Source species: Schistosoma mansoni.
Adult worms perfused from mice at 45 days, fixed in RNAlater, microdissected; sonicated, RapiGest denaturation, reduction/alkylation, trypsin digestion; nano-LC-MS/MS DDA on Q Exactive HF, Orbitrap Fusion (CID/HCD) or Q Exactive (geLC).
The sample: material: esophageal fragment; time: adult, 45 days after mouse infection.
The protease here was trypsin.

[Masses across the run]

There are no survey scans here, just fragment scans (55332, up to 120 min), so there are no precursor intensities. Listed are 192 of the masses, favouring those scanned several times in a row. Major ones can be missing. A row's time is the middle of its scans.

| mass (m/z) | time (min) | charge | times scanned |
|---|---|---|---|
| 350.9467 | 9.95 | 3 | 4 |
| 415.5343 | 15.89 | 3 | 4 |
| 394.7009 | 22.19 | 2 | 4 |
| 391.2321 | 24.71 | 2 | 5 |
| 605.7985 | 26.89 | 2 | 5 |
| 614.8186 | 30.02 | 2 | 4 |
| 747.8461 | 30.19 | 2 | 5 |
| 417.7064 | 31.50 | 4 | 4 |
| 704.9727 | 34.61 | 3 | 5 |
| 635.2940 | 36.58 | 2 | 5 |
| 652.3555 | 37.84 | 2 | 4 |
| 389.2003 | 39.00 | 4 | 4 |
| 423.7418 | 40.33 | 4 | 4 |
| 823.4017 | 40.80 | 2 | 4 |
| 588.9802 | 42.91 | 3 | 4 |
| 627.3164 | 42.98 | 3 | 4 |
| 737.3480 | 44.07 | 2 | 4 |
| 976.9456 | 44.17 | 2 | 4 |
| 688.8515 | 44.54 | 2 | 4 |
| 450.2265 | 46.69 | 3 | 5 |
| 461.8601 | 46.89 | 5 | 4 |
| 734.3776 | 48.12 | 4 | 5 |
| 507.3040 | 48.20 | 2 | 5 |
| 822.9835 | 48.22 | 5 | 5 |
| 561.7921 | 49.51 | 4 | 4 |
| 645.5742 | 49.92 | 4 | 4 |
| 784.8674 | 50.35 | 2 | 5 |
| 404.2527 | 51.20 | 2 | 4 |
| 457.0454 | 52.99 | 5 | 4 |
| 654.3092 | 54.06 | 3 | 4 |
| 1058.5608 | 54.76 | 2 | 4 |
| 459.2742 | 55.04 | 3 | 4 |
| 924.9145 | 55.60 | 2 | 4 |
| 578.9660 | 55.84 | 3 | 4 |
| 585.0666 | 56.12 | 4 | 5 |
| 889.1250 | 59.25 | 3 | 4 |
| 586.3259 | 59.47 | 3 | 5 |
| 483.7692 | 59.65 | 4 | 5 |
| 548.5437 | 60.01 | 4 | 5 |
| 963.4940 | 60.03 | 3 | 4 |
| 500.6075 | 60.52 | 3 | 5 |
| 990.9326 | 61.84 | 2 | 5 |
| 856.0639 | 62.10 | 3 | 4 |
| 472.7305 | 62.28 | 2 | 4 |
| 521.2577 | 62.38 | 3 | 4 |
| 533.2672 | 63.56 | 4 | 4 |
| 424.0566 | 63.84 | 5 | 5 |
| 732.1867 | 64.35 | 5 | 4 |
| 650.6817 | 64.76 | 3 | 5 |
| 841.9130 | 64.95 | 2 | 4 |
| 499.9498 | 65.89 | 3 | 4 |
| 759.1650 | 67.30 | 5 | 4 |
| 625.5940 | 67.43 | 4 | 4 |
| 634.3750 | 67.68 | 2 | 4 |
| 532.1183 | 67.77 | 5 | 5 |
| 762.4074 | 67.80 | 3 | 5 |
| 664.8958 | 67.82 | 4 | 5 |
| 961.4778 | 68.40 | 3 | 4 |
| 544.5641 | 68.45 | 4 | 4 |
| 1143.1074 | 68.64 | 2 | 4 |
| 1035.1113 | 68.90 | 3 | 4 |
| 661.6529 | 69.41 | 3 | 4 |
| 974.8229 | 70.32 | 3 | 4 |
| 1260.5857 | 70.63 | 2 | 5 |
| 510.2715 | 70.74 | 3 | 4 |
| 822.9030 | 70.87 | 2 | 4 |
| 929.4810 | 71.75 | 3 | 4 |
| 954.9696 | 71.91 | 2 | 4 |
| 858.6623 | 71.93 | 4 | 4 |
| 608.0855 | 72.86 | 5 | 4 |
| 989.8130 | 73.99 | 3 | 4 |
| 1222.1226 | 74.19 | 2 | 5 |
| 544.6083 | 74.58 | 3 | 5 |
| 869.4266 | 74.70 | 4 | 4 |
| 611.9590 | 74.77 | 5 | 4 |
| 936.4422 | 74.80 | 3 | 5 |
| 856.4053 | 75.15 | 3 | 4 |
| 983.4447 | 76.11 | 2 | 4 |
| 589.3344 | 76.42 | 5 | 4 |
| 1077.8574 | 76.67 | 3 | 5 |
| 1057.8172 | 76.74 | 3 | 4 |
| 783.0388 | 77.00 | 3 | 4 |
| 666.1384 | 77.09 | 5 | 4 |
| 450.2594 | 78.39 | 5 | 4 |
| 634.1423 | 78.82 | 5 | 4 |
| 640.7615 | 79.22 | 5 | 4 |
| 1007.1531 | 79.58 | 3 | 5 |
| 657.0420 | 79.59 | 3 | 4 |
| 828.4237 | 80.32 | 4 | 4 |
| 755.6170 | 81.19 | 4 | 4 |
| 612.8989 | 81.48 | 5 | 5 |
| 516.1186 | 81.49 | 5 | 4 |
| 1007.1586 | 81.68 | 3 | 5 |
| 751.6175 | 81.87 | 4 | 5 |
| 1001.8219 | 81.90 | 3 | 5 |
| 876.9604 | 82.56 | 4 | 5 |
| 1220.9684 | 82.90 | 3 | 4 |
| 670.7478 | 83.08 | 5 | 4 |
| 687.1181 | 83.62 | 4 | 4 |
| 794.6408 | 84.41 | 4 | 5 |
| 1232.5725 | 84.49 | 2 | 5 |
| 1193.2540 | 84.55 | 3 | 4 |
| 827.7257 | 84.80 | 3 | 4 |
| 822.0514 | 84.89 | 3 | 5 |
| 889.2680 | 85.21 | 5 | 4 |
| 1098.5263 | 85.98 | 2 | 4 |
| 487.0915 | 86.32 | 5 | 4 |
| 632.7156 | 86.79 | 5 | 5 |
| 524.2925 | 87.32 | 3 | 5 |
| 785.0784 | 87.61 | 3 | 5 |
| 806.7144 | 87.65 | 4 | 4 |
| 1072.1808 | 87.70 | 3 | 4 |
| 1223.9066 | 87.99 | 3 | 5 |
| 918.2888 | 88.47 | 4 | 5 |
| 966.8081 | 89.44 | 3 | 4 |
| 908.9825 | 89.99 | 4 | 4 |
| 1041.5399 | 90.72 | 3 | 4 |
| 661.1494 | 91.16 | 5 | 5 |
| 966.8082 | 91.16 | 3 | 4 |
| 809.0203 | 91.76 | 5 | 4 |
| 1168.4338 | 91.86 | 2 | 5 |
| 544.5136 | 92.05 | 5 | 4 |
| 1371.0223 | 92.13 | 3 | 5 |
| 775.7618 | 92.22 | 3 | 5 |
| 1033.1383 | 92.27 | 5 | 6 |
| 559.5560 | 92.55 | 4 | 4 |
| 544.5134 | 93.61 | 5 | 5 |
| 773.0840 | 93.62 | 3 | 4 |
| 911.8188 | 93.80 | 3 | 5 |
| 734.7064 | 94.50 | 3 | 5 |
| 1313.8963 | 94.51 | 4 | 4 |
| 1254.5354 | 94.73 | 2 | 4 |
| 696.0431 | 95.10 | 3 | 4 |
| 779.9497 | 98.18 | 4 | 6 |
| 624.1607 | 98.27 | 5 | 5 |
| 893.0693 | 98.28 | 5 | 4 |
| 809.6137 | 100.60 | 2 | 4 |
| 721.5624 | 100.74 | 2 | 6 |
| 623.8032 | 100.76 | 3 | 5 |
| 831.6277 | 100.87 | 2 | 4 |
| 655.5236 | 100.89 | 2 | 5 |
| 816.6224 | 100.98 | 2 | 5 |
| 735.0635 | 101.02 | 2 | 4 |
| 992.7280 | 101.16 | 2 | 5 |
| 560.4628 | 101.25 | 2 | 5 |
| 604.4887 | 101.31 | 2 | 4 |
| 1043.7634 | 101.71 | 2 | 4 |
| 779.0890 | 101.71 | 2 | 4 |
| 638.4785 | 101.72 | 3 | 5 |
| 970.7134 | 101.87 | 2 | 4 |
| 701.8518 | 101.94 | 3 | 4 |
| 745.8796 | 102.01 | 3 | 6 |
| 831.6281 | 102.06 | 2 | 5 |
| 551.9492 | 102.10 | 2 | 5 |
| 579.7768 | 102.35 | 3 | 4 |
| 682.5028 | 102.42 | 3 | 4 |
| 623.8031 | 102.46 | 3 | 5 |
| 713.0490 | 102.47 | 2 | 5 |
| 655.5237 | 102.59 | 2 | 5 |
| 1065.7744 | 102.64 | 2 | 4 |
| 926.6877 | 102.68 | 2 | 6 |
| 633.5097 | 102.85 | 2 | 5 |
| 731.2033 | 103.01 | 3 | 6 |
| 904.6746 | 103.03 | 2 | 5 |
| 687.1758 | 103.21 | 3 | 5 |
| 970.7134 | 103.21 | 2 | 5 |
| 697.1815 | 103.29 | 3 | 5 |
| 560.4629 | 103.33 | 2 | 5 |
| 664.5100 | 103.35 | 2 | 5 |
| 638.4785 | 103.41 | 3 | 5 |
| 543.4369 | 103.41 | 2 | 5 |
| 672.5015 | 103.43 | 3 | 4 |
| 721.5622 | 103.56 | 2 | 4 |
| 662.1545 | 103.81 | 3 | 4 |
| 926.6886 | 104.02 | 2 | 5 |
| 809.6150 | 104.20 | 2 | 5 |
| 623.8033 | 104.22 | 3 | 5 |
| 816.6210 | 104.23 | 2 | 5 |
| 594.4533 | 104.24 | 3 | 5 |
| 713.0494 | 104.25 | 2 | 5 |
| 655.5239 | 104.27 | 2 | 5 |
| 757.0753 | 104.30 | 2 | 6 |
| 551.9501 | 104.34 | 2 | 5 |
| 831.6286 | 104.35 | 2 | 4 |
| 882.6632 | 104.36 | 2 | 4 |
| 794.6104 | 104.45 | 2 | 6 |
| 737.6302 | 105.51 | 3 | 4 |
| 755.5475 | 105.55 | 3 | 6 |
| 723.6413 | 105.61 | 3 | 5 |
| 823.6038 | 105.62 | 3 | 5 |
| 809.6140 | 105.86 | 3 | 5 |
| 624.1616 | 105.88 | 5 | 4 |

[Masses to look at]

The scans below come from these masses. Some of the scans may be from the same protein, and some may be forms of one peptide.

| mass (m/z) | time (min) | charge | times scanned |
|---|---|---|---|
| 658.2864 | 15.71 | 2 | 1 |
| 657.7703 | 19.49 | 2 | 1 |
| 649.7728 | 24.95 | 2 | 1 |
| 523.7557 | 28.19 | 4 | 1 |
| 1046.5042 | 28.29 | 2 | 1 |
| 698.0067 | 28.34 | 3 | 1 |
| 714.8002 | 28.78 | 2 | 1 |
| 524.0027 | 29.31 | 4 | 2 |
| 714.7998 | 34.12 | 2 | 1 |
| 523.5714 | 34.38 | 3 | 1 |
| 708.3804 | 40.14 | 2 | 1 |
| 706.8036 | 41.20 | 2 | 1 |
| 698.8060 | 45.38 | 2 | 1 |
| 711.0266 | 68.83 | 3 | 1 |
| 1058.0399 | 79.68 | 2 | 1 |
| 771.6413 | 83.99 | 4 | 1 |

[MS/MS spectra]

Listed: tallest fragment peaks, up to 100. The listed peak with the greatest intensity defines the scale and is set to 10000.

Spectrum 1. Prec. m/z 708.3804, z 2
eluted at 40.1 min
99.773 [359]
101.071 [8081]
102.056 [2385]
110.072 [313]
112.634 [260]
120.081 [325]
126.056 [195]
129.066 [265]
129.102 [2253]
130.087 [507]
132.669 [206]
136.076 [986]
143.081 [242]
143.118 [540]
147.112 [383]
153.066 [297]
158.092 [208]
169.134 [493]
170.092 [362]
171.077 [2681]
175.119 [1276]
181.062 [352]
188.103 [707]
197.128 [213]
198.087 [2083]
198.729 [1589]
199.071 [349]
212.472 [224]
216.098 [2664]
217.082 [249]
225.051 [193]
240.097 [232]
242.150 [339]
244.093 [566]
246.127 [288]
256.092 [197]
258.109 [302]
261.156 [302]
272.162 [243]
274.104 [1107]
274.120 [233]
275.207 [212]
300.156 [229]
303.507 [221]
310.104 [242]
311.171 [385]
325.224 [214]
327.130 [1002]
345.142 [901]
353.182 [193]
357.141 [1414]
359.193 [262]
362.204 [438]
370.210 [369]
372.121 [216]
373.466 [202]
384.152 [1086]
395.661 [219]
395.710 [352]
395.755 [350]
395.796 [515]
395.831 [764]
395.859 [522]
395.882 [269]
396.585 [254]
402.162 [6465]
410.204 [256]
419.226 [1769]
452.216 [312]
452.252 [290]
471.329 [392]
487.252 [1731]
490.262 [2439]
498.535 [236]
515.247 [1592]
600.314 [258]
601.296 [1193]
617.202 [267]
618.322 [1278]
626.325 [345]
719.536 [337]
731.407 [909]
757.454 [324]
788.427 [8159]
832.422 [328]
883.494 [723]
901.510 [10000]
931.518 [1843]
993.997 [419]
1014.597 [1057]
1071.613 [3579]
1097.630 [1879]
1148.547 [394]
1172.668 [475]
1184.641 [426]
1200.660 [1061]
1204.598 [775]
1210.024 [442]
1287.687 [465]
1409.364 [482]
Candidates, best first:
1. (+57.02)-ASEGIIGLQAGTNK [90%]
Source protein: Calponin (G4LUS0)
Interpreted peaks:
y1 +K: 147.112
y2 +N: 261.156
y3 +T: 362.204
y4 +G: 419.226
y5 +A: 490.262
y6 +Q: 618.322
y7 +L: 731.407
y8 +G: 788.427
y9 +I: 901.510
y10 +I: 1014.597
y11 +G: 1071.613
y12 +E: 1200.660
y13 +S: 1287.687
b1 +(+57.02)-A: 129.066
b2 +S: 216.098
b3 +E: 345.142
b4 +G: 402.162
b5 +I: 515.247
y1-H2O: 129.102
y1-NH3: 130.087
y6-H2O: 600.314
y6-NH3: 601.296
y9-H2O: 883.494
b2-H2O: 198.087
b3-H2O: 327.130
b4-H2O: 384.152
a1: 101.071
a2: 188.103
a5: 487.252
SE-H2O internal: 199.071
SE internal: 217.082
LQ internal: 242.150
SEG-H2O internal: 256.092
SEG internal: 274.104
EGI internal: 300.156
GLQA internal: 370.210
Imm-E: 102.056

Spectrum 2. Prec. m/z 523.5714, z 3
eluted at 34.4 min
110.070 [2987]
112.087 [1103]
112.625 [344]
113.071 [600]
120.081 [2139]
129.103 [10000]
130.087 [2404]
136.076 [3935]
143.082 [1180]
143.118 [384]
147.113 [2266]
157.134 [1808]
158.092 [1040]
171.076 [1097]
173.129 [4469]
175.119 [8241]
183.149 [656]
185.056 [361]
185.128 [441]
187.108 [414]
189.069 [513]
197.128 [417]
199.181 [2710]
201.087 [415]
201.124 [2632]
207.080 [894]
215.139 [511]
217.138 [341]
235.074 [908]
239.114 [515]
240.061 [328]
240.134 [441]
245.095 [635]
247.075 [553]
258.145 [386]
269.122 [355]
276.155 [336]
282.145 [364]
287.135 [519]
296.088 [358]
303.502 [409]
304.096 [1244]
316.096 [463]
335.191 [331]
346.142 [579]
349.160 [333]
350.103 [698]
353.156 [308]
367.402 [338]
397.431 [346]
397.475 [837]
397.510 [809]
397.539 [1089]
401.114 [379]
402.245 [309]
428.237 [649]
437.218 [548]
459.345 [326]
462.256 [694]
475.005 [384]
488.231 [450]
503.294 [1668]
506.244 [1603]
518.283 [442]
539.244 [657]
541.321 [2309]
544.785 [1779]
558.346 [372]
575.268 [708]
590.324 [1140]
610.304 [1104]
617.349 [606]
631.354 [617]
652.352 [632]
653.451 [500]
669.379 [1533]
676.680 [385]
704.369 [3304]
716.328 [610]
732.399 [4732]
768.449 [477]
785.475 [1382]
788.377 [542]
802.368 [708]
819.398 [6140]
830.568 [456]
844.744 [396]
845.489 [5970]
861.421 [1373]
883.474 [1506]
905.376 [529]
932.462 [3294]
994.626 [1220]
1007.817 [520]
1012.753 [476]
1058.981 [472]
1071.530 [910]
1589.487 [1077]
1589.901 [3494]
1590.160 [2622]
Candidates, best first:
1. M(+15.99)SDMGMDVQINRR [98%]
Source protein: Calponin (G4LUS0)
Interpreted peaks:
y1 +R: 175.119
y4 +INR: 558.346
y6 +VQ: 785.475
y9++ +GMD: 544.785
y10++ +M: 610.304
b2 +M(+15.99)S: 235.074
b3 +D: 350.103
y1-NH3: 158.092
y3-NH3: 428.237
y4-NH3: 541.321
y5-NH3: 669.379
y5-NH3++: 335.191
y6-NH3: 768.449
y7-NH3: 883.474
y9-NH3: 1071.530
b2-CH4SO: 171.076
a2: 207.080
Imm-R-NH3: 112.087
Probably co-isolated: LAEDVELEK [z=2] - y1 147.113, b2 185.128, y2 276.155, y4 518.283, y5 617.349, y7 861.421, y8 932.462

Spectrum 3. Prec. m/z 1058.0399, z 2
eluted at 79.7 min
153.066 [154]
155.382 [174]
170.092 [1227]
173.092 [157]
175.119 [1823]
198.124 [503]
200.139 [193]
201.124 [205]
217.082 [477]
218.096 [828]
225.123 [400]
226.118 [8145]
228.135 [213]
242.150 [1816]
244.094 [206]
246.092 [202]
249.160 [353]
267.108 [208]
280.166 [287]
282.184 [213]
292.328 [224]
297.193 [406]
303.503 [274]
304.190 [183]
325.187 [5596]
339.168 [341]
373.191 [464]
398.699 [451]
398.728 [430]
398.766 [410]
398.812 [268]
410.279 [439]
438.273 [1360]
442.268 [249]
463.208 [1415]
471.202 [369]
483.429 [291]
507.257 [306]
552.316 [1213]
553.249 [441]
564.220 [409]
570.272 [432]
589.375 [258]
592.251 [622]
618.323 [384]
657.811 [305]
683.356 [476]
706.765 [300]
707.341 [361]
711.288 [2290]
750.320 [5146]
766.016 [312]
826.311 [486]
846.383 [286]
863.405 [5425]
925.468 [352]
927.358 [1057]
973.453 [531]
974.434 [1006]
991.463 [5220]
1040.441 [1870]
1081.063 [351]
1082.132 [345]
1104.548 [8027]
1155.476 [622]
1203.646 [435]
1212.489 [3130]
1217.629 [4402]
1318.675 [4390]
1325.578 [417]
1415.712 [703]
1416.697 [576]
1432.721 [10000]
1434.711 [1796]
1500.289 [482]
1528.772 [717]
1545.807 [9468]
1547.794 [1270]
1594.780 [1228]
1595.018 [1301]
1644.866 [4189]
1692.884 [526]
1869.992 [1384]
Candidates, best first:
1. NMPQVLNTLLQLGTEC(+57.02)QR [99%]
Source protein: Calponin (G4LUS0)
Interpreted peaks:
y1 +R: 175.119
y3 +C(+57.02)Q: 463.208
y4 +E: 592.251
y6 +GT: 750.320
y7 +L: 863.405
y8 +Q: 991.463
y9 +L: 1104.548
y10 +L: 1217.629
y11 +T: 1318.675
y12 +N: 1432.721
y13 +L: 1545.807
y14 +V: 1644.866
y16 +PQ: 1869.992
b2 +NM: 246.092
b4 +PQ: 471.202
b5 +V: 570.272
b6 +L: 683.356
y7-NH3: 846.383
y8-H2O: 973.453
y8-NH3: 974.434
y13-NH3: 1528.772
b5-NH3: 553.249
a2: 218.096
PQ-CO internal: 198.124
QV-CO internal: 200.139
PQ internal: 226.118
QV internal: 228.135
LQ internal: 242.150
PQV internal: 325.187
PQVL internal: 438.273
LNTL internal: 442.268
PQVLN internal: 552.316

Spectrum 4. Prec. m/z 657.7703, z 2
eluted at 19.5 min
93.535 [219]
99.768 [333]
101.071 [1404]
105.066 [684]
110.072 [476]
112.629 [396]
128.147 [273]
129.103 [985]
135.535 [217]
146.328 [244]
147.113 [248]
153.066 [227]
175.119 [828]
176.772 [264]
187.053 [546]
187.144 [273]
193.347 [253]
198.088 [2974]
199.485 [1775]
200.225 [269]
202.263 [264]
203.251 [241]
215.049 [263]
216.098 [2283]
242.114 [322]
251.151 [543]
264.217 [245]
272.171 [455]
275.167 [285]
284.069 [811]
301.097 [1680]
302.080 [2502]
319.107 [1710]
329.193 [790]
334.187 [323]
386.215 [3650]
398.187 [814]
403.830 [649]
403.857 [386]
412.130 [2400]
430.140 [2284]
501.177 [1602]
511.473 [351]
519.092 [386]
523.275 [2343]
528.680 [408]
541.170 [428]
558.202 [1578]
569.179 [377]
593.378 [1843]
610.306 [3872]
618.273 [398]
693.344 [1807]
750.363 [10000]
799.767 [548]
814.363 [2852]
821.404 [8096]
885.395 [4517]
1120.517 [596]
Candidates, best first:
1. C(+39.99)ASQAGM(+15.99)SHGGPR [75%]
Source protein: Calponin (G4LUS0), if the peptide is right
Interpreted peaks:
y1 +R: 175.119
y2 +P: 272.171
y3 +G: 329.193
y4 +G: 386.215
y5 +H: 523.275
y6 +S: 610.306
y8 +GM(+15.99): 814.363
y9 +A: 885.395
b2 +C(+39.99)A: 215.049
b3 +S: 302.080
b4 +Q: 430.140
b5 +A: 501.177
b6 +G: 558.202
y7-CH4SO: 693.344
y8-CH4SO: 750.363
y9-CH4SO: 821.404
b3-H2O: 284.069
b4-H2O: 412.130
b6-NH3: 541.170
a2: 187.053
SQ-H2O internal: 198.088
SQ internal: 216.098
Imm-Q: 101.071
Imm-H: 110.072

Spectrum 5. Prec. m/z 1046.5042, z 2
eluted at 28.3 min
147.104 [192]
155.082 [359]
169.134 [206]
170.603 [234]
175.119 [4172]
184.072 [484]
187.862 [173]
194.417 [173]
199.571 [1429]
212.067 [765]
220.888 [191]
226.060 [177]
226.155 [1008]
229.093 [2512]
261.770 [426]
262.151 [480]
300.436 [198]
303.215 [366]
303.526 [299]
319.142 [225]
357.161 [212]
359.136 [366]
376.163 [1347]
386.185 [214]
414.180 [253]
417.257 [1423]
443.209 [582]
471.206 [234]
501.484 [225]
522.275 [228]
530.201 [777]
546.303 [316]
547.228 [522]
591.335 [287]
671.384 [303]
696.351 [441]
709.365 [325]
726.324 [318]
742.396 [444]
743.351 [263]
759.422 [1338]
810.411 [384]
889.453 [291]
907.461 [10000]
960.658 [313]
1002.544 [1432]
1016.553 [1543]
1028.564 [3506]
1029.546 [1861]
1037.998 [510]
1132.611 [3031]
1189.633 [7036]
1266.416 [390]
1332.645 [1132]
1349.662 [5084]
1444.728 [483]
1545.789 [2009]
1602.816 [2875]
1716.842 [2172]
Candidates, best first:
1. NNFNGPVC(+57.02)GPKPTYENKR [99%]
Source protein: Calponin (G4LUS0)
Interpreted peaks:
y1 +R: 175.119
y2 +K: 303.215
y3 +N: 417.257
y4 +E: 546.303
y5 +Y: 709.365
y6 +T: 810.411
y7 +P: 907.461
y9 +PK: 1132.611
y10 +G: 1189.633
y11 +C(+57.02): 1349.662
y13 +PV: 1545.789
y14 +G: 1602.816
y15 +N: 1716.842
b2 +NN: 229.093
b3 +F: 376.163
b5 +NG: 547.228
b7 +PV: 743.351
y7-H2O: 889.453
y11-NH3: 1332.645
b2-NH3: 212.067
b3-NH3: 359.136
b5-NH3: 530.201
b7-NH3: 726.324
p-NH3++: 1037.998
GP internal: 155.082
PK internal: 226.155
FNG internal: 319.142
PVC(+57.02) internal: 357.161
GPVC(+57.02) internal: 414.180
C(+57.02)GPK internal: 443.209

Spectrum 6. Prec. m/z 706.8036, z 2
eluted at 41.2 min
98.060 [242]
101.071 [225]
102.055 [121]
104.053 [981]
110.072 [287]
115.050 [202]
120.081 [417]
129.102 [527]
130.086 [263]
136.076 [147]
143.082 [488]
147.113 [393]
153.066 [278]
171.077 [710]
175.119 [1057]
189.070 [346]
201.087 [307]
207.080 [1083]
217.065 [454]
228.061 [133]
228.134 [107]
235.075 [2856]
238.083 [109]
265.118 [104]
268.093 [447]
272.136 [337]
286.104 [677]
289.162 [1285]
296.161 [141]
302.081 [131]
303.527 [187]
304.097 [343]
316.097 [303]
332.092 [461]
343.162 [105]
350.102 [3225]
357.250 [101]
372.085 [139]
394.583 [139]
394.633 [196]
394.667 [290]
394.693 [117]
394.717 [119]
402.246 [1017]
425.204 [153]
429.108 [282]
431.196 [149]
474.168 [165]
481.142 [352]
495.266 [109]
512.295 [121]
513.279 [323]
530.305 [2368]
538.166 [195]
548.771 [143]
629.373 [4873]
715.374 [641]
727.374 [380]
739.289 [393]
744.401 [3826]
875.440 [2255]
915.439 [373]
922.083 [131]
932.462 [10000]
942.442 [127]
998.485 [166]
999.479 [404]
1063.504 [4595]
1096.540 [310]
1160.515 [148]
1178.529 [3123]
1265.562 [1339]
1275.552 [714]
Compared with scan 2, this peptide measures about 156.10 Da lighter. Shared peaks include that scan's b2, b3 and y1. Shifted by that mass: scan 2's y4 to 402.246 (y3 here), y6 to 629.373 (y5 here).
Candidates, best first:
1. M(+15.99)SDMGMDVQINR [99%]
Source protein: Calponin (G4LUS0)
Interpreted peaks:
y1 +R: 175.119
y2 +N: 289.162
y3 +I: 402.246
y4 +Q: 530.305
y5 +V: 629.373
y6 +D: 744.401
y7 +M: 875.440
y8 +G: 932.462
y9 +M: 1063.504
y10 +D: 1178.529
y11 +S: 1265.562
b2 +M(+15.99)S: 235.075
b3 +D: 350.102
b4 +M: 481.142
b5 +G: 538.166
y2-NH3: 272.136
y4-H2O: 512.295
y4-NH3: 513.279
y6-NH3: 727.374
y8-NH3: 915.439
y10-H2O: 1160.515
b2-CH4SO: 171.077
b2-H2O: 217.065
b3-CH4SO: 286.104
b3-H2O: 332.092
b5-CH4SO: 474.168
a2: 207.080
MG internal: 189.070
VQ internal: 228.134
DMG internal: 304.097
DVQ internal: 343.162
Imm-Q: 101.071
Imm-M: 104.053

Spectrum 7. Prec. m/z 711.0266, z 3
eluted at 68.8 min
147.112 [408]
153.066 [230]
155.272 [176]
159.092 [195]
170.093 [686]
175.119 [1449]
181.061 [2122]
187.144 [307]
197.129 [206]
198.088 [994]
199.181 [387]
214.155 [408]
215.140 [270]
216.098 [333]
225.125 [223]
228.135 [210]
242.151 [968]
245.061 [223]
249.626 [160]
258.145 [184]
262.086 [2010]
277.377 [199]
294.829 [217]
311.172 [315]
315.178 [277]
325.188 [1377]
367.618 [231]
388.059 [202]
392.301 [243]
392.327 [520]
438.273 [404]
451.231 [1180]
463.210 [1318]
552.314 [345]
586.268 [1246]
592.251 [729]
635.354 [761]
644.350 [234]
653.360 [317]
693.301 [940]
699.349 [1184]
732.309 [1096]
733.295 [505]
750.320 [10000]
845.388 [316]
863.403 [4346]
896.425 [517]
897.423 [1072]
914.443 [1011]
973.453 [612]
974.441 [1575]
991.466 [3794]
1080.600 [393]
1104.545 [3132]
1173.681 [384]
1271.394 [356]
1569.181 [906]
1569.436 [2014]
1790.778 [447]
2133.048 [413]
Compared with scan 3, the neutral mass is about 15.99 Da heavier. Recurring here: scan 3's y1, y3, y4, y6, y7, y8 and y9. Moved by the same mass: scan 3's b2 to 262.086, b5 to 586.268, b6 to 699.349.
Candidates, best first:
1. NM(+15.99)PQVLNTLLQLGTEC(+57.02)QR [99%]
Source protein: Calponin (G4LUS0)
Interpreted peaks:
y1 +R: 175.119
y3 +C(+57.02)Q: 463.210
y4 +E: 592.251
y5 +T: 693.301
y6 +G: 750.320
y7 +L: 863.403
y8 +Q: 991.466
y9 +L: 1104.545
b2 +NM(+15.99): 262.086
b5 +PQV: 586.268
b6 +L: 699.349
b8 +NT: 914.443
y6-H2O: 732.309
y6-NH3: 733.295
y7-H2O: 845.388
y8-H2O: 973.453
y8-NH3: 974.441
b2-CH4SO: 198.088
b2-NH3: 245.061
b6-CH4SO: 635.354
b8-H2O: 896.425
b8-NH3: 897.423
TL-CO internal: 187.144
TL-H2O internal: 197.129
LQ-CO internal: 214.155
TL internal: 215.140
NT internal: 216.098
QV internal: 228.135
LQ internal: 242.151
PQV internal: 325.188
PQVL internal: 438.273
PQVLN internal: 552.314
PQVLNT internal: 653.360

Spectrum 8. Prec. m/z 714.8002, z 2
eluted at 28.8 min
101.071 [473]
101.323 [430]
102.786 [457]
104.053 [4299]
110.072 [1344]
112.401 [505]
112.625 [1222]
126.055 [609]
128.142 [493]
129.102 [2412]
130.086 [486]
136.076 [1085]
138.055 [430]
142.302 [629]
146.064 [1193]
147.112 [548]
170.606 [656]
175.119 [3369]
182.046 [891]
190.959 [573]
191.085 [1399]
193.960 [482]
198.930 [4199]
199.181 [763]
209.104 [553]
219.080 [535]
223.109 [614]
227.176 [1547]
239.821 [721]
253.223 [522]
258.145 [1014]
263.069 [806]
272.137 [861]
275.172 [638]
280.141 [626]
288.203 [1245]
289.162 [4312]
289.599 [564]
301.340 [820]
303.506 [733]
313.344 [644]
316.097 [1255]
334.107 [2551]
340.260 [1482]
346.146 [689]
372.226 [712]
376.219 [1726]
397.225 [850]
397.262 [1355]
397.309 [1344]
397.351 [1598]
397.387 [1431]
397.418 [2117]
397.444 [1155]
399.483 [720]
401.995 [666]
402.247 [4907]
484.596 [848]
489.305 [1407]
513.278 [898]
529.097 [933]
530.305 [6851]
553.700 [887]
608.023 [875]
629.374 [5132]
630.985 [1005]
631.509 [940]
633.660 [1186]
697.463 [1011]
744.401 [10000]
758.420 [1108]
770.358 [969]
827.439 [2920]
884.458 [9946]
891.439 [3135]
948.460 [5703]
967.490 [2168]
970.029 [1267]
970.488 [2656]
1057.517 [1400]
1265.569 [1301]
Compared with scan 6, this peptide measures about 15.99 Da heavier. Recurring here: that scan's y1, y2, y3, y4, y5 and y6. Moved by the same mass: scan 6's y7 to 891.439, y8 to 948.460.
Candidates, best first:
1. MSDM(+15.99)GM(+15.99)DVQINR [99%]
Source protein: Calponin (G4LUS0)
Interpreted peaks:
y1 +R: 175.119
y2 +N: 289.162
y3 +I: 402.247
y4 +Q: 530.305
y5 +V: 629.374
y6 +D: 744.401
y7 +M(+15.99): 891.439
y8 +G: 948.460
b2 +MS: 219.080
b3 +D: 334.107
y2-NH3: 272.137
y4-NH3: 513.278
y7-CH4SO: 827.439
y8-CH4SO: 884.458
b3-H2O: 316.097
a2: 191.085
DM(+15.99) internal: 263.069
Imm-Q: 101.071
Imm-M: 104.053

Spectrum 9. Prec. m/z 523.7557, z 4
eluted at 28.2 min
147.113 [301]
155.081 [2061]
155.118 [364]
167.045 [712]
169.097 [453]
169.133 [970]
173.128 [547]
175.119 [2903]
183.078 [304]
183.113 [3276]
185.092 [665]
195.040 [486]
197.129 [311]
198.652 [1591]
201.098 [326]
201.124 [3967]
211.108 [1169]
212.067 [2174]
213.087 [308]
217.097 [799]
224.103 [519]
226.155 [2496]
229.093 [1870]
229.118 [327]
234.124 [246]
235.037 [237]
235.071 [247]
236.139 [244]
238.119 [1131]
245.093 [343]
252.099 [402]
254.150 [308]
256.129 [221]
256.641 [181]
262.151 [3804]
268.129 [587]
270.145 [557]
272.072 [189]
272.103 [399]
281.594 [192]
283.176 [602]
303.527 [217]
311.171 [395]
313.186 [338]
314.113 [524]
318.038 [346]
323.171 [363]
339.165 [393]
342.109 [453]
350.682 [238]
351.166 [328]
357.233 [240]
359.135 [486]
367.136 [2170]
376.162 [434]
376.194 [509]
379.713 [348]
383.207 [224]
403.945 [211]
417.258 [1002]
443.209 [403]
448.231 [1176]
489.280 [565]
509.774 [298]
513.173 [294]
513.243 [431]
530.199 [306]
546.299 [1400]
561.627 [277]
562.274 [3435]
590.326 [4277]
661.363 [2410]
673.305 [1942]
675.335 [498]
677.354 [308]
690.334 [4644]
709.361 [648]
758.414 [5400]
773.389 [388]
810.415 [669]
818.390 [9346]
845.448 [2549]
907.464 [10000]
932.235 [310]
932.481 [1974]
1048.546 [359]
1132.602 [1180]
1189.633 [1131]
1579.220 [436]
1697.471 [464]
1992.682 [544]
The same neutral mass as scan 5, at another charge and at about the same time. Shared peaks include that scan's y1, y3, y4, y5, y6, y7, y9 and y10.
Candidates, best first:
1. NNFNGPVC(+57.02)GPKPTYENKR [99%]
Source protein: Calponin (G4LUS0)
Interpreted peaks:
y1 +R: 175.119
y3 +NK: 417.258
y4 +E: 546.299
y5 +Y: 709.361
y6 +T: 810.415
y7 +P: 907.464
y9 +PK: 1132.602
y10 +G: 1189.633
y11++ +C(+57.02): 675.335
y13++ +PV: 773.389
b2 +NN: 229.093
b3 +F: 376.162
y8-NH3++: 509.774
b2-NH3: 212.067
b3-NH3: 359.135
b5-NH3: 530.199
a2: 201.098
GPV internal: 254.150
GPK internal: 283.176
C(+57.02)GPK internal: 443.209

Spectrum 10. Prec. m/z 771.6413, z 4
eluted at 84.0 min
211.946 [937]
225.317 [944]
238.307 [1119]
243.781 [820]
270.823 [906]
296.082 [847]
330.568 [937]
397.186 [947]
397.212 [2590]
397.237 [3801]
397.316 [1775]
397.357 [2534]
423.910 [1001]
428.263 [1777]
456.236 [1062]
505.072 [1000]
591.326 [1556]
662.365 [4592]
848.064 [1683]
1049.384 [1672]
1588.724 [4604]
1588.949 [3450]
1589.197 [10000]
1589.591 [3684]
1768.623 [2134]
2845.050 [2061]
Candidates, best first:
1. ANTMTAPFKQMENIQTFLNAAVAYGVPR [60%]
Source protein: Calponin (G4LUS0), if the peptide is right
Interpreted peaks:
y4: 428.263
y5 +Y: 591.326
y6 +A: 662.365

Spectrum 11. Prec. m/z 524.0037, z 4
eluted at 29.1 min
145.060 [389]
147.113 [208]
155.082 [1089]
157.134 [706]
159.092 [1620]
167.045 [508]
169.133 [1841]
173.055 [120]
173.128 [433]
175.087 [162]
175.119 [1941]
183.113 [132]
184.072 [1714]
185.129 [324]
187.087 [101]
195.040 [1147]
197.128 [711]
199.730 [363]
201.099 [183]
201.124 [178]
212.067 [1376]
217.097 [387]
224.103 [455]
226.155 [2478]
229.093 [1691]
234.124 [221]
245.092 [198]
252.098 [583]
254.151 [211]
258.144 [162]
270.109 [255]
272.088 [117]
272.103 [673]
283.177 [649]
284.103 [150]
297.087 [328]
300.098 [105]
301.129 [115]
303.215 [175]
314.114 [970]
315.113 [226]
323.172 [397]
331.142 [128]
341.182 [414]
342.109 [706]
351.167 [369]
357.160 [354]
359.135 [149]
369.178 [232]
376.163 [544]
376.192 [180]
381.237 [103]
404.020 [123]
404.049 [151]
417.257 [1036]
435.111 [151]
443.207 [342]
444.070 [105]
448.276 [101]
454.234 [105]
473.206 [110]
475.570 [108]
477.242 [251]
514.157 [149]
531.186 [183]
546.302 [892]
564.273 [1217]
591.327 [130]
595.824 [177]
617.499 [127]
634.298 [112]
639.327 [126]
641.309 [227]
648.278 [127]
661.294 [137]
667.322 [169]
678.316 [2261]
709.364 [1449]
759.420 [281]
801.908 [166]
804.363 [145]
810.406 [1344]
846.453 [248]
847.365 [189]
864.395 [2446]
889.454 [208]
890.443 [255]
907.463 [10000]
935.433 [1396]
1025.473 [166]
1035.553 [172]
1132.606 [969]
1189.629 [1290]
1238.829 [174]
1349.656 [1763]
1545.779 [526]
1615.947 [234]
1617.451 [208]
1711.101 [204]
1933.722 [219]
Against scan 5, this peptide measures about 0.99 Da heavier. Recurring here: that scan's y4, y5, y6, y7, y9, y10, y11 and y13.
Candidates, best first:
1. NNFN(+0.98)GPVC(+57.02)GPKPTYENKR [90%]
Source protein: Calponin (G4LUS0)
Interpreted peaks:
y1 +R: 175.119
y2 +K: 303.215
y3 +N: 417.257
y4 +E: 546.302
y5 +Y: 709.364
y6 +T: 810.406
y7 +P: 907.463
y7++: 454.234
y8 +K: 1035.553
y9 +P: 1132.606
y10 +G: 1189.629
y11 +C(+57.02): 1349.656
y13 +PV: 1545.779
y14++ +G: 801.908
b2 +NN: 229.093
b3 +F: 376.163
y7-H2O: 889.454
y7-NH3: 890.443
b2-NH3: 212.067
b3-NH3: 359.135
b5-NH3: 531.186
a2: 201.099
N(+0.98)G-CO internal: 145.060
GP internal: 155.082
PV-CO internal: 169.133
N(+0.98)G internal: 173.055
PV internal: 197.128
PK internal: 226.155
GPV internal: 254.151
N(+0.98)GP internal: 270.109
GPK internal: 283.177
C(+57.02)GP internal: 315.113
PVC(+57.02) internal: 357.160
N(+0.98)GPV internal: 369.178
C(+57.02)GPK internal: 443.207
PVC(+57.02)GPK internal: 639.327

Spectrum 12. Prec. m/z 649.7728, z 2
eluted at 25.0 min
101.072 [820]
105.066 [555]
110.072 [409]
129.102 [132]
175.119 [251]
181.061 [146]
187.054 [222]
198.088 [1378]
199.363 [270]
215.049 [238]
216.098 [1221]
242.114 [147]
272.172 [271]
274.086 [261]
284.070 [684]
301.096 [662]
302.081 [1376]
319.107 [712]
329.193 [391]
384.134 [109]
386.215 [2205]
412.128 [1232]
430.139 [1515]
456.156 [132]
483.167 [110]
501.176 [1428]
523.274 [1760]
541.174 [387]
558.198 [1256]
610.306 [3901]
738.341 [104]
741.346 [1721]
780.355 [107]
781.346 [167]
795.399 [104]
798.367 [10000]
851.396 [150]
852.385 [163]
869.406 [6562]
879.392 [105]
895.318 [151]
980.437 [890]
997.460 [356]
Candidates, best first:
1. C(+39.99)ASQAGMSHGGPR [75%]
Source protein: Calponin (G4LUS0), if the peptide is right
Interpreted peaks:
y1 +R: 175.119
y2 +P: 272.172
y3 +G: 329.193
y4 +G: 386.215
y5 +H: 523.274
y6 +S: 610.306
y7 +M: 741.346
y8 +G: 798.367
y9 +A: 869.406
y10 +Q: 997.460
b2 +C(+39.99)A: 215.049
b3 +S: 302.081
b4 +Q: 430.139
b5 +A: 501.176
b6 +G: 558.198
y8-H2O: 780.355
y8-NH3: 781.346
y9-H2O: 851.396
y9-NH3: 852.385
y10-NH3: 980.437
b3-H2O: 284.070
b4-H2O: 412.128
b5-H2O: 483.167
b6-NH3: 541.174
b9-H2O: 895.318
a2: 187.054
a3: 274.086
SQ-H2O internal: 198.088
SQ internal: 216.098
Imm-Q: 101.072
Imm-H: 110.072

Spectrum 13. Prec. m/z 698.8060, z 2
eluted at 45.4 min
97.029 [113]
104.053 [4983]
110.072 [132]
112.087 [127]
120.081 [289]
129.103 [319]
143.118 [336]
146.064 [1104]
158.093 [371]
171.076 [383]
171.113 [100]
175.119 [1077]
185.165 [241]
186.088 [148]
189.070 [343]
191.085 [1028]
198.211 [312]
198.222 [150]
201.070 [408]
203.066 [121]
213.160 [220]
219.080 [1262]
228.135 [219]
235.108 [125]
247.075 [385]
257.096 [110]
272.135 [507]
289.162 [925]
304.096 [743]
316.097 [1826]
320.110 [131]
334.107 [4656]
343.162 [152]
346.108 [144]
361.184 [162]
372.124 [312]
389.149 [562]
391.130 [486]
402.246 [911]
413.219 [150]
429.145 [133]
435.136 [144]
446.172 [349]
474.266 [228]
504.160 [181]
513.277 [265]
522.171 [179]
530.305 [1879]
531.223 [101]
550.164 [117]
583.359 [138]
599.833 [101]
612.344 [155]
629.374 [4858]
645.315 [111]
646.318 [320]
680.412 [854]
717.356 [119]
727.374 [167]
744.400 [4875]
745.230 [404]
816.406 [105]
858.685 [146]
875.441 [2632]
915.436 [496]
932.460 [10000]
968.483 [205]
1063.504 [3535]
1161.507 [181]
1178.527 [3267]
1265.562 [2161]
Compared with scan 6, the neutral mass is about 16.00 Da lighter. The peaks in common include scan 6's y4, y5, y6, y7, y8, y9, y10 and y11. Shifted by that mass: scan 6's b2 to 219.080, b3 to 334.107, b5 to 522.171.
Candidates, best first:
1. MSDMGMDVQINR [99%]
Source protein: Calponin (G4LUS0)
Interpreted peaks:
y1 +R: 175.119
y2 +N: 289.162
y3 +I: 402.246
y4 +Q: 530.305
y5 +V: 629.374
y6 +D: 744.400
y7 +M: 875.441
y8 +G: 932.460
y9 +M: 1063.504
y10 +D: 1178.527
y11 +S: 1265.562
b2 +MS: 219.080
b3 +D: 334.107
b5 +MG: 522.171
y1-NH3: 158.093
y2-NH3: 272.135
y4-NH3: 513.277
y5-NH3: 612.344
y6-NH3: 727.374
y8-NH3: 915.436
y10-NH3: 1161.507
b2-H2O: 201.070
b3-H2O: 316.097
b5-H2O: 504.160
a2: 191.085
MG internal: 189.070
SD internal: 203.066
VQ internal: 228.135
DM internal: 247.075
DMG internal: 304.096
MGM internal: 320.110
DVQ internal: 343.162
SDMG internal: 391.130
DMGM internal: 435.136
Imm-M: 104.053
Imm-R-NH3: 112.087

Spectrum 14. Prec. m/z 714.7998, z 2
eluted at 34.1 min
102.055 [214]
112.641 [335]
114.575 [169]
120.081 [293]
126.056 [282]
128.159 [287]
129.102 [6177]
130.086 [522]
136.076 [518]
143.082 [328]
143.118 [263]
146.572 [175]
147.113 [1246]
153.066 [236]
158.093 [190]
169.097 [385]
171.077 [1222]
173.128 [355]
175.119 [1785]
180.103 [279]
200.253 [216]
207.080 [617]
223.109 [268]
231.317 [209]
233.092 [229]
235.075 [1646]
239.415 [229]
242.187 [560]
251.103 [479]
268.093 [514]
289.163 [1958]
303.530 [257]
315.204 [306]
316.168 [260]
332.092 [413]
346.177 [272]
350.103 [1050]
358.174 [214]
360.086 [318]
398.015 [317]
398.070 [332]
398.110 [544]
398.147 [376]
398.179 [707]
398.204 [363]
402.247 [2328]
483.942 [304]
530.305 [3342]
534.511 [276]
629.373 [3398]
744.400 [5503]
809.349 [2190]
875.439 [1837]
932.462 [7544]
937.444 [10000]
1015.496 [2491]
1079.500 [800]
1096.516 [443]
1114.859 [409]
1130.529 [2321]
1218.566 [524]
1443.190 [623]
The same precursor as scan 8, but 5 min later. A modification may sit on another residue here, which would move the fragments between the two sites. The peaks in common include scan 8's y1, y2, y3, y4, y5 and y6.
Candidates, best first:
1. M(+15.99)SDM(+15.99)GMDVQINR [99%]
Source protein: Calponin (G4LUS0)
Interpreted peaks:
y1 +R: 175.119
y2 +N: 289.163
y3 +I: 402.247
y4 +Q: 530.305
y5 +V: 629.373
y6 +D: 744.400
y7 +M: 875.439
y8 +G: 932.462
y9 +M(+15.99): 1079.500
b2 +M(+15.99)S: 235.075
b3 +D: 350.103
y1-NH3: 158.093
y9-CH4SO: 1015.496
y10-CH4SO: 1130.529
b2-CH4SO: 171.077
b3-H2O: 332.092
a2: 207.080

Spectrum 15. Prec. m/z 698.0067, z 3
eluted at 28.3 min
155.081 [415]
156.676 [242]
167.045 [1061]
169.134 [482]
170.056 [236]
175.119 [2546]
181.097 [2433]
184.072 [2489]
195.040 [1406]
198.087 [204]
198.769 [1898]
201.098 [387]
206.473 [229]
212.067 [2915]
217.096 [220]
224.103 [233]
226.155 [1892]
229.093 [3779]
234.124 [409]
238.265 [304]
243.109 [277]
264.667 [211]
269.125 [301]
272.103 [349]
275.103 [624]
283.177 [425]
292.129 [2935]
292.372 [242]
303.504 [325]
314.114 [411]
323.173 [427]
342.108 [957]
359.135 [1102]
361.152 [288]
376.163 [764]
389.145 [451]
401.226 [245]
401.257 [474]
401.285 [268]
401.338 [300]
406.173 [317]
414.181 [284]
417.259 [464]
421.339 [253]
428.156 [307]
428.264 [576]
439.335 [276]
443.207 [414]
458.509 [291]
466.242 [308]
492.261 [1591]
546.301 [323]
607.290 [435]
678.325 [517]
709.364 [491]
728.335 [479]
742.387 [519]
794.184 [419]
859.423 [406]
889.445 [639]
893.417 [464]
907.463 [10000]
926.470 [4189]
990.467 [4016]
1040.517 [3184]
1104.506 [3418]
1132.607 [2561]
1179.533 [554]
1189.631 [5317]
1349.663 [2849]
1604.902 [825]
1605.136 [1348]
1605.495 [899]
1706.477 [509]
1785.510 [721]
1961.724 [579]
Same neutral mass as scan 5, in a different charge state and at about the same time. Recurring here: scan 5's y1, y3, y4, y5, y7, y9, y10 and y11.
Candidates, best first:
1. NNFNGPVC(+57.02)GPKPTYENKR [99%]
Source protein: Calponin (G4LUS0)
Interpreted peaks:
y1 +R: 175.119
y3 +NK: 417.259
y4 +E: 546.301
y5 +Y: 709.364
y7 +PT: 907.463
y9 +PK: 1132.607
y10 +G: 1189.631
y11 +C(+57.02): 1349.663
b2 +NN: 229.093
b3 +F: 376.163
y7-H2O: 889.445
b2-NH3: 212.067
b3-NH3: 359.135
a2: 201.098
NGP internal: 269.125
GPK internal: 283.177
GPVC(+57.02) internal: 414.181
C(+57.02)GPK internal: 443.207

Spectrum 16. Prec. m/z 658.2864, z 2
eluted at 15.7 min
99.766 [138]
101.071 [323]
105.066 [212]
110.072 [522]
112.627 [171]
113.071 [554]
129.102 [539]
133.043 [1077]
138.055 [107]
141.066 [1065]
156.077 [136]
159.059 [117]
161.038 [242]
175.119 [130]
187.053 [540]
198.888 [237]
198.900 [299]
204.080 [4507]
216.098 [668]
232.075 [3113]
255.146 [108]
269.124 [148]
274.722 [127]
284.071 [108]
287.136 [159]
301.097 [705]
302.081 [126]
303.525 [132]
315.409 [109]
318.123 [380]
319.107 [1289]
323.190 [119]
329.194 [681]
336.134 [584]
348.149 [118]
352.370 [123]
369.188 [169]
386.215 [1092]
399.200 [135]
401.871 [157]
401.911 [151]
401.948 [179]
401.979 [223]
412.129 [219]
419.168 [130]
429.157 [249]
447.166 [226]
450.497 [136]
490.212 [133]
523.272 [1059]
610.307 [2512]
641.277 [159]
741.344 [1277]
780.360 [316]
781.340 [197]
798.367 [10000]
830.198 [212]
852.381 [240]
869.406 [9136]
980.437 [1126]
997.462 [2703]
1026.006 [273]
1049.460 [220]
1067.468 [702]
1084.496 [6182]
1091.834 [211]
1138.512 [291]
Candidates, best first:
1. C(+57.02)ASQAGMSHGGPR [99%]
Source protein: Calponin (G4LUS0)
Interpreted peaks:
y1 +R: 175.119
y3 +GP: 329.194
y4 +G: 386.215
y5 +H: 523.272
y6 +S: 610.307
y7 +M: 741.344
y8 +G: 798.367
y9 +A: 869.406
y10 +Q: 997.462
y11 +S: 1084.496
b2 +C(+57.02)A: 232.075
b3 +S: 319.107
b4 +Q: 447.166
y2-NH3: 255.146
y4-NH3: 369.188
y8-H2O: 780.360
y8-NH3: 781.340
y9-NH3: 852.381
y10-NH3: 980.437
y11-NH3: 1067.468
y12-NH3: 1138.512
b3-H2O: 301.097
b4-H2O: 429.157
a1: 133.043
a2: 204.080
a4: 419.168
SQ internal: 216.098
ASQ-H2O internal: 269.124
ASQ internal: 287.136
Imm-Q: 101.071
Imm-H: 110.072

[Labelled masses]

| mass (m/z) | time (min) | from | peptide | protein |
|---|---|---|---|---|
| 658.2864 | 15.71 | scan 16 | C(+57.02)ASQAGMSHGGPR | Calponin (G4LUS0) |
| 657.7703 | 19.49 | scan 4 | C(+39.99)ASQAGM(+15.99)SHGGPR (uncertain) | Calponin (G4LUS0), if the peptide is right |
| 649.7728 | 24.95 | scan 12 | C(+39.99)ASQAGMSHGGPR (uncertain) | Calponin (G4LUS0), if the peptide is right |
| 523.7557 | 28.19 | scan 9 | NNFNGPVC(+57.02)GPKPTYENKR | Calponin (G4LUS0) |
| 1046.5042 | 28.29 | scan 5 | NNFNGPVC(+57.02)GPKPTYENKR | Calponin (G4LUS0) |
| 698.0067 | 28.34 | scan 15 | NNFNGPVC(+57.02)GPKPTYENKR | Calponin (G4LUS0) |
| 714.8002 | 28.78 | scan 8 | MSDM(+15.99)GM(+15.99)DVQINR | Calponin (G4LUS0) |
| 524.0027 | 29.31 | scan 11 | NNFN(+0.98)GPVC(+57.02)GPKPTYENKR | Calponin (G4LUS0) |
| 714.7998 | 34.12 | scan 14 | M(+15.99)SDM(+15.99)GMDVQINR | Calponin (G4LUS0) |
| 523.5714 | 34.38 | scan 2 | M(+15.99)SDMGMDVQINRR | Calponin (G4LUS0) |
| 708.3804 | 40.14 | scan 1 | (+57.02)-ASEGIIGLQAGTNK | Calponin (G4LUS0) |
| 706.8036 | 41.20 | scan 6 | M(+15.99)SDMGMDVQINR | Calponin (G4LUS0) |
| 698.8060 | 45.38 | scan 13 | MSDMGMDVQINR | Calponin (G4LUS0) |
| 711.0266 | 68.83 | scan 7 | NM(+15.99)PQVLNTLLQLGTEC(+57.02)QR | Calponin (G4LUS0) |
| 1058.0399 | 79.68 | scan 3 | NMPQVLNTLLQLGTEC(+57.02)QR | Calponin (G4LUS0) |
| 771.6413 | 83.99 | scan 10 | ANTMTAPFKQMENIQTFLNAAVAYGVPR (uncertain) | Calponin (G4LUS0), if the peptide is right |

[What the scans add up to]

- Scans 1, 2, 3, 5, 6, 7, 8, 9, 11, 13, 14, 15 and 16: 6 peptides of Calponin (G4LUS0). These scans cover residues 5-17, 127-162 and 171-197 of its 361 residues. Scans 4, 10 and 12 may belong here too.